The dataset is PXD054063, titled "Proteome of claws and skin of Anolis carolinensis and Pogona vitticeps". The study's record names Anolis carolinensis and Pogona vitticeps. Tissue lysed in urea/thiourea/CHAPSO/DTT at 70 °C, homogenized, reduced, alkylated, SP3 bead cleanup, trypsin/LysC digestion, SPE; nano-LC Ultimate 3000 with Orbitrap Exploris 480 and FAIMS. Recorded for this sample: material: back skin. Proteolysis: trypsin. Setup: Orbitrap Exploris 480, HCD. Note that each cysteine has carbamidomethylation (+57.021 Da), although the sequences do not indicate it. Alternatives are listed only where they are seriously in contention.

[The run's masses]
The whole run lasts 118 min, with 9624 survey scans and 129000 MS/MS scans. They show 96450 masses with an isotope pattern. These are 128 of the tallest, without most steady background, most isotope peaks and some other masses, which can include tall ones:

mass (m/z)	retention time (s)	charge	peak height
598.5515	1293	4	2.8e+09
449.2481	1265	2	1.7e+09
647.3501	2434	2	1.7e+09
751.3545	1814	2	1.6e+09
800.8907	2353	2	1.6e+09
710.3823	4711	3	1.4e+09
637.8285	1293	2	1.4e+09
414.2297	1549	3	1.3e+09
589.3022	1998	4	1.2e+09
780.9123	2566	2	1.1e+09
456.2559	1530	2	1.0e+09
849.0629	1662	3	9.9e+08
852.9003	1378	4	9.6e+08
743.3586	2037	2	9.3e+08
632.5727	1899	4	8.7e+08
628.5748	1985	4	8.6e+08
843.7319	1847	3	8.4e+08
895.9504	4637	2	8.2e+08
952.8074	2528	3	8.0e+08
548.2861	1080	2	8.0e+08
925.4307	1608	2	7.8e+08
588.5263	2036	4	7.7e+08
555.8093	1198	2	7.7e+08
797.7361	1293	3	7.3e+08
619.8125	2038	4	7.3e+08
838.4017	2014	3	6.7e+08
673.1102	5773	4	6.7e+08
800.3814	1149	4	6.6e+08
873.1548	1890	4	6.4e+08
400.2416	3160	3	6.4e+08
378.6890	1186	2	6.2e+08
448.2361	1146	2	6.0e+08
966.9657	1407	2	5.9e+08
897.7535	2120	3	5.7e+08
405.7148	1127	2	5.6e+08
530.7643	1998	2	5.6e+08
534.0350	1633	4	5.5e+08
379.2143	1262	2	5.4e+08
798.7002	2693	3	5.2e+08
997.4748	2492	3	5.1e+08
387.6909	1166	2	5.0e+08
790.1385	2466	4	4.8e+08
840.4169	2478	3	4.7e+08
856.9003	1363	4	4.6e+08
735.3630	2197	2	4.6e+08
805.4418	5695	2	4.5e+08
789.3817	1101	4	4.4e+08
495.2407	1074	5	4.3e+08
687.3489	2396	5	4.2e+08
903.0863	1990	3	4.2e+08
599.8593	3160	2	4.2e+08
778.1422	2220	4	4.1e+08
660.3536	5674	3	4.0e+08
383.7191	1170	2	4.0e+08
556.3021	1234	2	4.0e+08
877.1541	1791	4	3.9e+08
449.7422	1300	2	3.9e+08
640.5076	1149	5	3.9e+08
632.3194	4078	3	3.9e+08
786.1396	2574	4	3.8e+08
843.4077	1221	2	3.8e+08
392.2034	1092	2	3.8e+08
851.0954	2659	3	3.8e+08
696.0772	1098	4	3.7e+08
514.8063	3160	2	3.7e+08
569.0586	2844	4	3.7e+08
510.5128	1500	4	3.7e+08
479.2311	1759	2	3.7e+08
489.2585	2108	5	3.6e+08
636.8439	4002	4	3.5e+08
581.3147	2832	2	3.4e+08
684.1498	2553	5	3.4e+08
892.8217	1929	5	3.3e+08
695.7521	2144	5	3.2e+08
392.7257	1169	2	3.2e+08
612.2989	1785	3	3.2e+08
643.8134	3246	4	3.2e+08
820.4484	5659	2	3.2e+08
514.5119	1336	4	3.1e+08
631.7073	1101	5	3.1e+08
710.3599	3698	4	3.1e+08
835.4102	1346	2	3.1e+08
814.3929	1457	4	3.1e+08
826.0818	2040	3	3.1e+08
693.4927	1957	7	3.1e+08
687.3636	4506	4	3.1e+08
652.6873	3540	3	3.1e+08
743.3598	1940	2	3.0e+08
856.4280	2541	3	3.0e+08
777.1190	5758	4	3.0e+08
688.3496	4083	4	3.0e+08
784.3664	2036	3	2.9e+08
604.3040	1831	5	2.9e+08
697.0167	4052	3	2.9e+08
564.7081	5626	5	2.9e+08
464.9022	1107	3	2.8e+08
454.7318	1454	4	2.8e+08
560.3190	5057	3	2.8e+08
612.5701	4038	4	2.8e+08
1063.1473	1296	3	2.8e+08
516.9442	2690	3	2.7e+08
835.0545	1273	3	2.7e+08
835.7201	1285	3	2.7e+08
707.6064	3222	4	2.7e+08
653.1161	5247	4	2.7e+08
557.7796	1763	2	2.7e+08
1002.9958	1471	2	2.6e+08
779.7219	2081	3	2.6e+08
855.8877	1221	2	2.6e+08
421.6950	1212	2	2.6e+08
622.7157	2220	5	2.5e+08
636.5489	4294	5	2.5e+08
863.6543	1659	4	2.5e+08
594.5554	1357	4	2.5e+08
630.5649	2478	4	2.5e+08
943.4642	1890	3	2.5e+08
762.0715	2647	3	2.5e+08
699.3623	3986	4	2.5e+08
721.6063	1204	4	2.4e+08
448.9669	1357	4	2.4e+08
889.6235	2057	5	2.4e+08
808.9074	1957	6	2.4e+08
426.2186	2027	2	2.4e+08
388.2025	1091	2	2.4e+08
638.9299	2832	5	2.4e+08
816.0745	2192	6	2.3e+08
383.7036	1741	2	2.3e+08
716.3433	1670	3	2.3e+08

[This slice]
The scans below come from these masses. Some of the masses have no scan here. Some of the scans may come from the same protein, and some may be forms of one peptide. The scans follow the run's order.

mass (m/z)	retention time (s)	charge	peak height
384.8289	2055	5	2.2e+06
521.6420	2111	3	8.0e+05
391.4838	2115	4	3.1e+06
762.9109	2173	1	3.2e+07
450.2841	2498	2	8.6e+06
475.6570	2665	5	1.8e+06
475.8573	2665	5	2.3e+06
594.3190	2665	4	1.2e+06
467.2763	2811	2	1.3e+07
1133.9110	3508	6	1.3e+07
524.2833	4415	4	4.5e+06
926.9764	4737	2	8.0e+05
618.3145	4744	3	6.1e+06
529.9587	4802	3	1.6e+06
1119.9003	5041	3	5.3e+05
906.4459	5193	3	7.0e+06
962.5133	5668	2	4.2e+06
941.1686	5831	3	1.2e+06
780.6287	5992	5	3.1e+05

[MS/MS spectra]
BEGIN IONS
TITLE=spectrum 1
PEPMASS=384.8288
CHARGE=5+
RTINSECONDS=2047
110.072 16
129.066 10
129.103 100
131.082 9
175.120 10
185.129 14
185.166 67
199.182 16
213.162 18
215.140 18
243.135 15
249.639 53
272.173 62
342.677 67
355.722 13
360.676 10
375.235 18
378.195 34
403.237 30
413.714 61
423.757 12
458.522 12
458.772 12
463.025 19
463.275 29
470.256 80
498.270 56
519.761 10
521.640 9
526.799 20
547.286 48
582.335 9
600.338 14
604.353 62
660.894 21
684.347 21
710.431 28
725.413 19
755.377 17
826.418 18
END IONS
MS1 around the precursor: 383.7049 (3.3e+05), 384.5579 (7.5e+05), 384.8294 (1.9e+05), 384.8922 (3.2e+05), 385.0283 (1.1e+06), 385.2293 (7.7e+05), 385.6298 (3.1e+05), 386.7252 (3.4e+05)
Candidate: AGTKIELPARVTGKPEPR (fairly high)
Fragment ions:
| m/z | ion |
|---|---|
| 129.066 | b2 |
| 175.120 | y1 |
| 249.639 | y4(2+) |
| 272.173 | y2 |
| 403.237 | y11(3+) |
| 498.270 | y4 |
| 521.640 | y14(3+) |
| 582.335 | internal-PARVTG |
| 600.338 | b6 |
| 604.353 | y11(2+) |
| 660.894 | y12(2+) |
| 725.413 | y13(2+) |

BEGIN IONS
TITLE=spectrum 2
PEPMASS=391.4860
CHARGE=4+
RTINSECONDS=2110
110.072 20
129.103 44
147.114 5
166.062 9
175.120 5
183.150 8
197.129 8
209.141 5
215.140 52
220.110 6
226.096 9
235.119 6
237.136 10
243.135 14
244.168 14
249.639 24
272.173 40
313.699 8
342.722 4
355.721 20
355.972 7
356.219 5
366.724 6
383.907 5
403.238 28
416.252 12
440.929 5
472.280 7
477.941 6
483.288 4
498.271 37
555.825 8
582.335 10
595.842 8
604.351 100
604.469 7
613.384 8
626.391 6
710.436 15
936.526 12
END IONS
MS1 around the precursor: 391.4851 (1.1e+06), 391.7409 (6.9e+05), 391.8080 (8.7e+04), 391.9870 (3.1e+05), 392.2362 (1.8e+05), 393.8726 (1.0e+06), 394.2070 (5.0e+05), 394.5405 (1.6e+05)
Relative to scan 1, this peptide measures about 357.19 Da lighter. Shared peaks include that scan's y1, y2, y4, y4(2+), y11(2+) and y11(3+).
Candidate: IELPARVTGKPEPR (fairly high)
Fragment ions:
| m/z | ion |
|---|---|
| 175.120 | y1 |
| 215.140 | a2 |
| 243.135 | b2 |
| 249.639 | y4(2+) |
| 272.173 | y2 |
| 356.219 | b3 |
| 403.238 | y11(3+) |
| 440.929 | y12(3+) |
| 498.271 | y4 |
| 555.825 | y10(2+) |
| 582.335 | internal-PARVTG |
| 595.842 | y11-17(2+) |
| 604.351 | y11(2+) |

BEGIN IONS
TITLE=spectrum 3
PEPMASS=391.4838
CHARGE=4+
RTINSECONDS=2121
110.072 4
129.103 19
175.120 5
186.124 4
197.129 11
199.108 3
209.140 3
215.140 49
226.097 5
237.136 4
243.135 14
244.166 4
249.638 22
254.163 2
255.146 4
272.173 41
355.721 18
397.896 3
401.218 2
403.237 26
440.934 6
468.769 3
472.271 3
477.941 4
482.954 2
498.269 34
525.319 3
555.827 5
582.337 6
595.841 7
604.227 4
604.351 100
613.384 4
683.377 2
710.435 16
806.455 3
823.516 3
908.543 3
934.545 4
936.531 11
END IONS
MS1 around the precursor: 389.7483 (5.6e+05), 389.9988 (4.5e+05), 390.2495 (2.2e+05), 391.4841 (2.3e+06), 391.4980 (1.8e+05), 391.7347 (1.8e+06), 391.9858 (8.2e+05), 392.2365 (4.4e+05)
Same precursor as scan 2 and at about the same time. Recurring here: scan 2's y1, y2, y4, y4(2+), y10(2+), y11(2+), y11(3+) and y12(3+).
Candidate: IELPARVTGKPEPR (high)
Fragment ions:
| m/z | ion |
|---|---|
| 175.120 | y1 |
| 186.124 | internal-GK |
| 215.140 | a2 |
| 243.135 | b2 |
| 249.638 | y4(2+) |
| 254.163 | y2-18 |
| 255.146 | y2-17 |
| 272.173 | y2 |
| 401.218 | y3 |
| 403.237 | y11(3+) |
| 440.934 | y12(3+) |
| 498.269 | y4 |
| 525.319 | internal-PARVT |
| 555.827 | y10(2+) |
| 582.337 | internal-PARVTG |
| 595.841 | y11-17(2+) |
| 604.351 | y11(2+) |

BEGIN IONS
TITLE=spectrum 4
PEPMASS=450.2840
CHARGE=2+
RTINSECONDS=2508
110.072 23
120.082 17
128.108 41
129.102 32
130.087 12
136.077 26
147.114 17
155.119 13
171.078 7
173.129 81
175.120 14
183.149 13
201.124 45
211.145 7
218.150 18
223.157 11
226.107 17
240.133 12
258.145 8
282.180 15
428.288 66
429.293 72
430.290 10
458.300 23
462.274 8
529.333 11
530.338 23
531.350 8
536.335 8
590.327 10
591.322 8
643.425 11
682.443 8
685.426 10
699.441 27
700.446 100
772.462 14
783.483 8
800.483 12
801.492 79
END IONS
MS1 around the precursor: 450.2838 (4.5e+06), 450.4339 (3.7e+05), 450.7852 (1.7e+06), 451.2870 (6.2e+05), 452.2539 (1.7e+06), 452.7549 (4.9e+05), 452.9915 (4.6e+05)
Candidate: VTGLTPLAK (fairly high)
Fragment ions:
| m/z | ion |
|---|---|
| 129.102 | y1-18 |
| 130.087 | y1-17 |
| 147.114 | y1 |
| 173.129 | a2 |
| 201.124 | b2 |
| 218.150 | y2 |
| 240.133 | b3-18 |
| 258.145 | b3 |
| 282.180 | internal-PLA |
| 428.288 | y4 |
| 529.333 | y5 |
| 699.441 | y7 |
| 800.483 | y8 |

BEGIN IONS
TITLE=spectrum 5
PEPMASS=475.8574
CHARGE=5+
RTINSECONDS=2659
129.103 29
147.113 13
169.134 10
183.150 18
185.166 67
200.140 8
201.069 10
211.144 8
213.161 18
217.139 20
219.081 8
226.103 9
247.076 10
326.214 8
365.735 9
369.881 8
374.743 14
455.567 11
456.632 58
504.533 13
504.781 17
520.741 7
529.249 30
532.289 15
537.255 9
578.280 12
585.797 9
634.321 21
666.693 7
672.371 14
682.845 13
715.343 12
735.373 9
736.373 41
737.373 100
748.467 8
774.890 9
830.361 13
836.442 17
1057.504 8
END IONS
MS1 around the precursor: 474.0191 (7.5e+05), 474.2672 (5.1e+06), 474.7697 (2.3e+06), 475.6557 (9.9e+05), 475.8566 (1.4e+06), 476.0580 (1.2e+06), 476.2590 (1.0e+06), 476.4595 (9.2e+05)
Candidate: IMDPIKKPSPPINLDHSDQTK selected as M+1 (high)
Fragment ions:
| m/z | ion |
|---|---|
| 129.103 | y1-18 |
| 147.113 | y1 |
| 217.139 | a2 |
| 369.881 | b10(3+) |
| 455.567 | y12(3+) |
| 520.741 | y9-17(2+) |
| 529.249 | y9(2+) |
| 578.280 | y5 |
| 585.797 | y10(2+) |
| 634.321 | y11(2+) |
| 672.371 | y18(3+) |
| 682.845 | y12(2+) |
| 715.343 | y6 |
| 774.890 | y14(2+) |
| 830.361 | y7 |
| 1057.504 | y9 |

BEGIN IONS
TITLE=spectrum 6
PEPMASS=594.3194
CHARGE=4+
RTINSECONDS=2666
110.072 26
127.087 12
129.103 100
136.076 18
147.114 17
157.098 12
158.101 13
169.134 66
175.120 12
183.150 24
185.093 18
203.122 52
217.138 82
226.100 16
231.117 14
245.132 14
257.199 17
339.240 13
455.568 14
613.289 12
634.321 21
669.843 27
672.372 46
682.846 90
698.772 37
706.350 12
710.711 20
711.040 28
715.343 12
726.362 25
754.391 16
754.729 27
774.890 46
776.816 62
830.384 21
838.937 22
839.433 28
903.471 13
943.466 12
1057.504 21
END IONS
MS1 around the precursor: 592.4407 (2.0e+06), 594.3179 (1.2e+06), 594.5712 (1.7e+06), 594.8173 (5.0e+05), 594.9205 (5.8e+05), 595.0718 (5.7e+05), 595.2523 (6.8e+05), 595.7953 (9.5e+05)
Candidate: IMDPIKKPSPPINLDHSDQTK (high)
Fragment ions:
| m/z | ion |
|---|---|
| 110.072 | H immonium |
| 129.103 | y1-18 |
| 147.114 | y1 |
| 157.098 | internal-PS-28 |
| 185.093 | internal-PS |
| 217.138 | a2 |
| 245.132 | b2 |
| 257.199 | internal-KK |
| 339.240 | internal-PIK |
| 455.568 | y12(3+) |
| 634.321 | y11(2+) |
| 672.372 | y18(3+) |
| 682.846 | y12(2+) |
| 710.711 | y19(3+) |
| 711.040 | y19(3+) 13C |
| 715.343 | y6 |
| 726.362 | y13(2+) |
| 754.391 | y20(3+) |
| 754.729 | y20(3+) 13C |
| 774.890 | y14(2+) |
| 838.937 | y15(2+) |
| 839.433 | y15(2+) 13C |
| 943.466 | y8 |
| 1057.504 | y9 |

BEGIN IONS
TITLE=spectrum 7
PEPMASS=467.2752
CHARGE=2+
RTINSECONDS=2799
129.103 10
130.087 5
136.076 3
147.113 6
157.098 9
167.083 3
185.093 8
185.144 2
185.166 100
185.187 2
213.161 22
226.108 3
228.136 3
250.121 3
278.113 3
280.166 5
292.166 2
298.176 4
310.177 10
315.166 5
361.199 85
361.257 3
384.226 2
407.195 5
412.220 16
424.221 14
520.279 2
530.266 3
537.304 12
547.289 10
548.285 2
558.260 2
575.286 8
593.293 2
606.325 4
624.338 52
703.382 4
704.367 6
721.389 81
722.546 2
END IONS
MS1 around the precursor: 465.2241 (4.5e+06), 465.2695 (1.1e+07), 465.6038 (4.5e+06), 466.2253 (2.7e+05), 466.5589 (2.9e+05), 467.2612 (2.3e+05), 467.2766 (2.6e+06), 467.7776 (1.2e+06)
Candidate: LVPSLNYK (high)
Fragment ions:
| m/z | ion |
|---|---|
| 129.103 | y1-18 |
| 130.087 | y1-17 |
| 136.076 | Y immonium |
| 147.113 | y1 |
| 157.098 | internal-PS-28 |
| 167.083 | internal-PS-18 |
| 185.093 | internal-PS |
| 185.166 | a2 |
| 213.161 | b2 |
| 228.136 | internal-LN |
| 250.121 | internal-NY-28 |
| 278.113 | internal-NY |
| 280.166 | internal-PSL-18 |
| 292.166 | y2-18 |
| 298.176 | internal-PSL |
| 310.177 | y2 |
| 315.166 | internal-SLN |
| 361.199 | y6(2+) |
| 407.195 | y3-17 |
| 412.220 | internal-PSLN |
| 424.221 | y3 |
| 520.279 | y4-17 |
| 537.304 | y4 |
| 575.286 | internal-PSLNY |
| 606.325 | y5-18 |
| 624.338 | y5 |
| 703.382 | y6-18 |
| 704.367 | y6-17 |
| 721.389 | y6 |

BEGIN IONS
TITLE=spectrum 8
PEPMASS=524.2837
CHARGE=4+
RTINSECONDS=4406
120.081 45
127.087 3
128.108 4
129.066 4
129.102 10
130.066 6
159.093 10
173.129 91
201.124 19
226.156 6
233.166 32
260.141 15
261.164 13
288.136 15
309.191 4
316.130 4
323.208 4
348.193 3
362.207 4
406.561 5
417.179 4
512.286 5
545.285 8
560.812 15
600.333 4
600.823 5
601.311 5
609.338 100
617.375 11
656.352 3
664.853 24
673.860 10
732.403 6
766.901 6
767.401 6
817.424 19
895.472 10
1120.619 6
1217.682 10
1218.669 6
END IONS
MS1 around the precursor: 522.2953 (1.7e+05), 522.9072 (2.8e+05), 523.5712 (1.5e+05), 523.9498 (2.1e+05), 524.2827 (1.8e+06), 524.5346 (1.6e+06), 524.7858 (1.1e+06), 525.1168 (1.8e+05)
Candidate: SIFLTWEPPKYDGGSRIK (high)
Fragment ions:
| m/z | ion |
|---|---|
| 120.081 | F immonium |
| 129.102 | y1-18 |
| 159.093 | W immonium |
| 173.129 | a2 |
| 201.124 | b2 |
| 226.156 | internal-PK |
| 260.141 | internal-TW-28 |
| 288.136 | internal-TW |
| 309.191 | y6(2+) |
| 316.130 | internal-WE |
| 323.208 | internal-PPK |
| 348.193 | b3 |
| 362.207 | internal-FLT |
| 406.561 | y11(3+) |
| 417.179 | internal-TWE |
| 512.286 | y9(2+) |
| 545.285 | y14(3+) |
| 560.812 | y10(2+) |
| 600.333 | b10(2+) |
| 600.823 | y11-17(2+) |
| 609.338 | y11(2+) |
| 617.375 | y6 |
| 664.853 | y12-18(2+) |
| 673.860 | y12(2+) |
| 732.403 | y7 |
| 766.901 | y13(2+) |
| 767.401 | y13(2+) 13C |
| 817.424 | y14(2+) |
| 895.472 | y8 |
| 1120.619 | y10 |

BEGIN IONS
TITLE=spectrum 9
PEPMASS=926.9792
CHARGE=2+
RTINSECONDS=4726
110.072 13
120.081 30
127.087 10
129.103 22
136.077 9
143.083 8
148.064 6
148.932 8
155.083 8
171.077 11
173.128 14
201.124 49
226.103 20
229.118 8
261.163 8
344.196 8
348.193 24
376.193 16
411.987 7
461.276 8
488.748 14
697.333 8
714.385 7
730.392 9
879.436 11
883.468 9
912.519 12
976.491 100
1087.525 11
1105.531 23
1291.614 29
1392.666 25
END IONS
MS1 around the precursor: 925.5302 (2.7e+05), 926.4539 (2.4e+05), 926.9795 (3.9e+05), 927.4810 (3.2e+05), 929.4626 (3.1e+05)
Against scan 8, the neutral mass is about 241.16 Da lighter. The peaks in common include that scan's b2 and b3. Moved by the same mass, divided by the ion's charge: that scan's y11(2+) to 488.748 (y9(2+) here).
Candidate: SIFLTWEPPKYDGGSR (fairly high)
Fragment ions:
| m/z | ion |
|---|---|
| 120.081 | F immonium |
| 136.077 | Y immonium |
| 173.128 | a2 |
| 201.124 | b2 |
| 261.163 | internal-IF |
| 348.193 | b3 |
| 376.193 | y4 |
| 461.276 | b4 |
| 488.748 | y9(2+) |
| 730.392 | b6-18 |
| 879.436 | y8 |
| 976.491 | y9 |
| 1087.525 | y10-18 |
| 1105.531 | y10 |
| 1291.614 | y11 |
| 1392.666 | y12 |

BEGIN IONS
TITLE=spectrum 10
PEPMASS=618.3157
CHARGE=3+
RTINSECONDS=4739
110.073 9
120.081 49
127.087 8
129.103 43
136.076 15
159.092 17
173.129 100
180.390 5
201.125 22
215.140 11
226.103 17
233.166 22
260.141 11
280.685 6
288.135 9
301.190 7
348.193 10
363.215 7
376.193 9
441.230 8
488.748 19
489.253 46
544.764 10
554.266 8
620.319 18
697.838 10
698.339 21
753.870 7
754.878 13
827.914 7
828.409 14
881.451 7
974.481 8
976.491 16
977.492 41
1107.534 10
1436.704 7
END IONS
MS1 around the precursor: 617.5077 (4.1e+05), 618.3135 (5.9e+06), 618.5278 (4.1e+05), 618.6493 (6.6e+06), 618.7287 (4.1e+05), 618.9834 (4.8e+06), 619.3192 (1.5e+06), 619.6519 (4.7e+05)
The same neutral mass as scan 9, at another charge and at about the same time. The peaks in common include that scan's b2, b3, y4, y9 and y9(2+).
Candidate: SIFLTWEPPKYDGGSR (fairly high)
Fragment ions:
| m/z | ion |
|---|---|
| 120.081 | F immonium |
| 136.076 | Y immonium |
| 159.092 | W immonium |
| 173.129 | a2 |
| 201.125 | b2 |
| 215.140 | internal-LT |
| 260.141 | internal-TW-28 |
| 288.135 | internal-TW |
| 348.193 | b3 |
| 376.193 | y4 |
| 488.748 | y9(2+) |
| 544.764 | y10-17(2+) |
| 976.491 | y9 |

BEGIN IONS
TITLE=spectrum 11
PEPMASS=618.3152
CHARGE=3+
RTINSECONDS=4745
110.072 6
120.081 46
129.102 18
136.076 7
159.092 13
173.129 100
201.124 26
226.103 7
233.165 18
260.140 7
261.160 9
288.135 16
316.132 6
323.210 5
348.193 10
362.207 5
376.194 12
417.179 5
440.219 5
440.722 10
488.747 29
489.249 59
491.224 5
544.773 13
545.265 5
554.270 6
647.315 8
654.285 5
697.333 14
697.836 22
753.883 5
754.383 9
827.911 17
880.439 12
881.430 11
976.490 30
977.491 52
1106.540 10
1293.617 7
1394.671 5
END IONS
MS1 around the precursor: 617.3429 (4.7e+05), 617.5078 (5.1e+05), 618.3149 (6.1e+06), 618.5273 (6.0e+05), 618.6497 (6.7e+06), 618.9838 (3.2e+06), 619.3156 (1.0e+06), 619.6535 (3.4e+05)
The same precursor as scan 10 and at about the same time. Shared peaks include scan 10's b2, b3, y4, y9 and y9(2+).
Candidate: SIFLTWEPPKYDGGSR (fairly high)
Fragment ions:
| m/z | ion |
|---|---|
| 120.081 | F immonium |
| 136.076 | Y immonium |
| 159.092 | W immonium |
| 173.129 | a2 |
| 201.124 | b2 |
| 233.165 | internal-IF-28 |
| 260.140 | internal-TW-28 |
| 261.160 | internal-IF |
| 288.135 | internal-TW |
| 316.132 | internal-WE |
| 323.210 | internal-PPK |
| 348.193 | b3 |
| 362.207 | internal-FLT |
| 376.194 | y4 |
| 417.179 | internal-TWE |
| 440.219 | y8(2+) |
| 488.747 | y9(2+) |
| 491.224 | y5 |
| 654.285 | y6 |
| 976.490 | y9 |

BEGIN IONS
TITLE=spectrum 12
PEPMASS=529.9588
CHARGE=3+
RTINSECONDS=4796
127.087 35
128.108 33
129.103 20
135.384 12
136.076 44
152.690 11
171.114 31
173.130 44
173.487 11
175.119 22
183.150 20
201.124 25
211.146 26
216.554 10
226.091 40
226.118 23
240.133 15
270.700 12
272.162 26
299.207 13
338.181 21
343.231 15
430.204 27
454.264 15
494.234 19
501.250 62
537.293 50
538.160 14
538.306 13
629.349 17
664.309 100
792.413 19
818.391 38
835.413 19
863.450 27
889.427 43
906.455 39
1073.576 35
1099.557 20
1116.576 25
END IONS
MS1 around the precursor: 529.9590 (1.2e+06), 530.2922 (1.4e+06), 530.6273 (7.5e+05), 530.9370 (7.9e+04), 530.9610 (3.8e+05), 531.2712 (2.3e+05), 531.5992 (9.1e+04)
Relative to scan 4, the neutral mass is about 688.30 Da heavier. Shared peaks include scan 4's b2. Moved by the same mass: scan 4's y1 to 835.413 (y5 here), y2 to 906.455 (y6 here), y4 to 1116.576 (y8 here).
Candidate: VTGLTPLAK(+43.01)YYYR (fairly high)
Fragment ions:
| m/z | ion |
|---|---|
| 136.076 | Y immonium |
| 171.114 | internal-GL |
| 173.130 | a2 |
| 175.119 | y1 |
| 183.150 | internal-PL-28 |
| 201.124 | b2 |
| 211.146 | internal-PL |
| 240.133 | b3-18 |
| 272.162 | internal-TGL |
| 338.181 | y2 |
| 454.264 | b5-18 |
| 501.250 | y3 |
| 664.309 | y4 |
| 818.391 | y5-17 |
| 835.413 | y5 |
| 889.427 | y6-17 |
| 906.455 | y6 |
| 1099.557 | y8-17 |
| 1116.576 | y8 |

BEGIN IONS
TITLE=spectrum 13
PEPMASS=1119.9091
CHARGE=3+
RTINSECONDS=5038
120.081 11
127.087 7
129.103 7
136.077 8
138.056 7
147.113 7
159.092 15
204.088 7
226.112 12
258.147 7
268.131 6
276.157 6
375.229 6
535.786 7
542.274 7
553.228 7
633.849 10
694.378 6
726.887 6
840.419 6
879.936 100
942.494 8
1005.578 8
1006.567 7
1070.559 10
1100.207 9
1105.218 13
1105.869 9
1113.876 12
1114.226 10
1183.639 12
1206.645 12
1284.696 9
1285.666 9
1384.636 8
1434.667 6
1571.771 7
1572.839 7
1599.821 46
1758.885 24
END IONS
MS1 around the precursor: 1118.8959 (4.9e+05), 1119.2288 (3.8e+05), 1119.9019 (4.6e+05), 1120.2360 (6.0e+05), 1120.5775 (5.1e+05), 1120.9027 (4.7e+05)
Candidate: VGDITRNSVQLTWEPPENDGGSPLTGYVVEK (fairly high)
Fragment ions:
| m/z | ion |
|---|---|
| 129.103 | a2 |
| 136.077 | Y immonium |
| 147.113 | y1 |
| 159.092 | W immonium |
| 258.147 | y2-18 |
| 276.157 | y2 |
| 375.229 | y3 |
| 535.786 | b10(2+) |
| 553.228 | internal-PPEND |
| 633.849 | b12-18(2+) |
| 694.378 | y6 |
| 726.887 | b13-18(2+) |
| 840.419 | b15-17(2+) |
| 879.936 | y17(2+) |
| 942.494 | b9 |
| 1005.578 | y9 |
| 1070.559 | b10 |
| 1113.876 | precursor-18(3+) |
| 1114.226 | precursor-17(3+) |
| 1183.639 | b11 |
| 1206.645 | y12 |
| 1284.696 | b12 |
| 1599.821 | b14 |
| 1758.885 | y17 |

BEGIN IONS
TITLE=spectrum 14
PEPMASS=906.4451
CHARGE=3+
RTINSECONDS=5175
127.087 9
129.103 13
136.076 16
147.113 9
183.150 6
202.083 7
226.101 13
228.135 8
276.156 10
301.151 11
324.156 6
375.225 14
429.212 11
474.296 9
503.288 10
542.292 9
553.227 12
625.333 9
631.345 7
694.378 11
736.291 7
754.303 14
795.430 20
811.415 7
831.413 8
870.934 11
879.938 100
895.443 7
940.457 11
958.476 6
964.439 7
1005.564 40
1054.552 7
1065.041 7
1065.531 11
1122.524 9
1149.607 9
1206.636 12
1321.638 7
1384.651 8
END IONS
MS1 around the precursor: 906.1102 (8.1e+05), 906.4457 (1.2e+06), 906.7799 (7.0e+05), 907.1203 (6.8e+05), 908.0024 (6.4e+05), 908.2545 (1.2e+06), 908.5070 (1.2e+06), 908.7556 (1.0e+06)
Candidate: NSVQLTWEPPENDGGSPLTGYVVEK selected as M+1 (high)
Fragment ions:
| m/z | ion |
|---|---|
| 129.103 | y1-18 |
| 136.076 | Y immonium |
| 147.113 | y1 |
| 202.083 | b2 |
| 228.135 | internal-VQ |
| 276.156 | y2 |
| 301.151 | b3 |
| 324.156 | internal-EPP |
| 375.225 | y3 |
| 429.212 | b4 |
| 474.296 | y4 |
| 503.288 | y9(2+) |
| 542.292 | b5 |
| 553.227 | internal-PPEND |
| 625.333 | b6-18 |
| 631.345 | internal-PLTGYV |
| 694.378 | y6 |
| 795.430 | y7 |
| 811.415 | b7-18 |
| 831.413 | y16(2+) |
| 870.934 | y17-18(2+) |
| 879.938 | y17(2+) |
| 940.457 | b8-18 |
| 958.476 | b8 |
| 1005.564 | y9 |
| 1149.607 | y11 |
| 1206.636 | y12 |
| 1321.638 | y13 |

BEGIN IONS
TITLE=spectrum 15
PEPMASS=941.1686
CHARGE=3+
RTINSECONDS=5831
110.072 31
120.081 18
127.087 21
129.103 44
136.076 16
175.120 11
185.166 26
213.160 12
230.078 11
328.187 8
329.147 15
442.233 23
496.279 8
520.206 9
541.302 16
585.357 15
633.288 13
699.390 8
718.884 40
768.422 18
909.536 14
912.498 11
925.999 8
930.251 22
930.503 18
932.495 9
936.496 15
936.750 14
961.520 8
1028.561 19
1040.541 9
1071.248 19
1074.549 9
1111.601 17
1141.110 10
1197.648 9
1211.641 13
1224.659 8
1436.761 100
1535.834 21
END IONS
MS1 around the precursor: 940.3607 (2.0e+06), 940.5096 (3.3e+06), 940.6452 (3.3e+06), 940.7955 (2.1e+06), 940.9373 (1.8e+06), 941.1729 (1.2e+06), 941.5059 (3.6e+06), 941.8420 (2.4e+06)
Candidate: VIDNVLDQEFIVPDLAQGKEYLFR (fairly high)
Fragment ions:
| m/z | ion |
|---|---|
| 120.081 | F immonium |
| 136.076 | Y immonium |
| 175.120 | y1 |
| 185.166 | a2 |
| 213.160 | b2 |
| 230.078 | internal-DN |
| 328.187 | b3 |
| 329.147 | internal-DNV |
| 442.233 | b4 |
| 520.206 | internal-DQEF |
| 541.302 | b5 |
| 718.884 | y12(2+) |
| 768.422 | y13(2+) |
| 912.498 | y7 |
| 1040.541 | y8 |
| 1111.601 | y9 |
| 1141.110 | y19(2+) |
| 1224.659 | y10 |
| 1436.761 | y12 |
| 1535.834 | y13 |

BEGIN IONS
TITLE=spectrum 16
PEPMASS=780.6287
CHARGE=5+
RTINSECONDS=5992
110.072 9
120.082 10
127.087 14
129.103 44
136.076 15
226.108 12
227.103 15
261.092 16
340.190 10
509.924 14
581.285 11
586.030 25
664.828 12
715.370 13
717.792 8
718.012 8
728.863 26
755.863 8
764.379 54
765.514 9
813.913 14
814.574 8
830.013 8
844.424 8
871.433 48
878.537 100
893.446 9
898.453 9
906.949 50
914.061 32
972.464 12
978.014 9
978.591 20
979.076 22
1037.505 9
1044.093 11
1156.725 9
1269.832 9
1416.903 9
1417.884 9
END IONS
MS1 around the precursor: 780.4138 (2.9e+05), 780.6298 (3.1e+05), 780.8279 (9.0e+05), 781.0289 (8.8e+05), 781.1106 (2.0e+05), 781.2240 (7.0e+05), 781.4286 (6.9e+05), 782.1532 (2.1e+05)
Candidate: MGASKPSKPTDDIQAVDAMEAPEIFLDVKLLAGITVK (fairly high)
Fragment ions:
| m/z | ion |
|---|---|
| 120.082 | F immonium |
| 129.103 | y1-18 |
| 227.103 | internal-PE |
| 261.092 | internal-ME |
| 340.190 | internal-PEI |
| 509.924 | b15(3+) |
| 581.285 | b17(3+) |
| 586.030 | y16(3+) |
| 664.828 | b13(2+) |
| 715.370 | internal-PEIFLD |
| 728.863 | b14(2+) |
| 755.863 | b15-17(2+) |
| 764.379 | b15(2+) |
| 813.913 | b16(2+) |
| 830.013 | y15(2+) |
| 871.433 | b17(2+) |
| 878.537 | y16(2+) |
| 898.453 | b18-17(2+) |
| 906.949 | b18(2+) |
| 914.061 | y17(2+) |
| 972.464 | b19(2+) |
| 978.591 | y18(2+) |
| 1044.093 | y19(2+) |
| 1156.725 | y11 |
| 1269.832 | y12 |
| 1416.903 | y13 |

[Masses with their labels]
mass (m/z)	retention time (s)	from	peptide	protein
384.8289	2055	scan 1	AGTKIELPARVTGKPEPR	TTN
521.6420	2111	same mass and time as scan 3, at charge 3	IELPARVTGKPEPR	TTN
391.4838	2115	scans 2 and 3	IELPARVTGKPEPR	TTN
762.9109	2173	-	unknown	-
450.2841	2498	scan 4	VTGLTPLAK	TTN
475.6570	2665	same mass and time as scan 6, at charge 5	IMDPIKKPSPPINLDHSDQTK	TTN
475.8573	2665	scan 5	IMDPIKKPSPPINLDHSDQTK selected as M+1	TTN
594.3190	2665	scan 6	IMDPIKKPSPPINLDHSDQTK	TTN
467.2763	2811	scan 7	LVPSLNYK	TTN
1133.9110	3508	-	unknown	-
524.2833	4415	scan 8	SIFLTWEPPKYDGGSRIK	TTN
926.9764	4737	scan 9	SIFLTWEPPKYDGGSR	TTN
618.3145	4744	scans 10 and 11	SIFLTWEPPKYDGGSR	TTN
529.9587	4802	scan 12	VTGLTPLAK(+43.01)YYYR	TTN
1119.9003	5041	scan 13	VGDITRNSVQLTWEPPENDGGSPLTGYVVEK	TTN
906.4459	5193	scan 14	NSVQLTWEPPENDGGSPLTGYVVEK selected as M+1	TTN
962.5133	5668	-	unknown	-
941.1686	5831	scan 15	VIDNVLDQEFIVPDLAQGKEYLFR	TTN
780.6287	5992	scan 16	MGASKPSKPTDDIQAVDAMEAPEIFLDVKLLAGITVK	TTN

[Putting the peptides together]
- Scans 1, 2, 3, 4, 5, 6, 7, 8, 9, 10, 11, 12, 13, 14, 15 and 16: 12 peptides of Titin (TTN, A0ABM5EUM0). These scans cover residues 15357-15377, 15417-15437, 15568-15598, 15609-15632, 15675-15692 and 15739-15793 of its 35318 residues.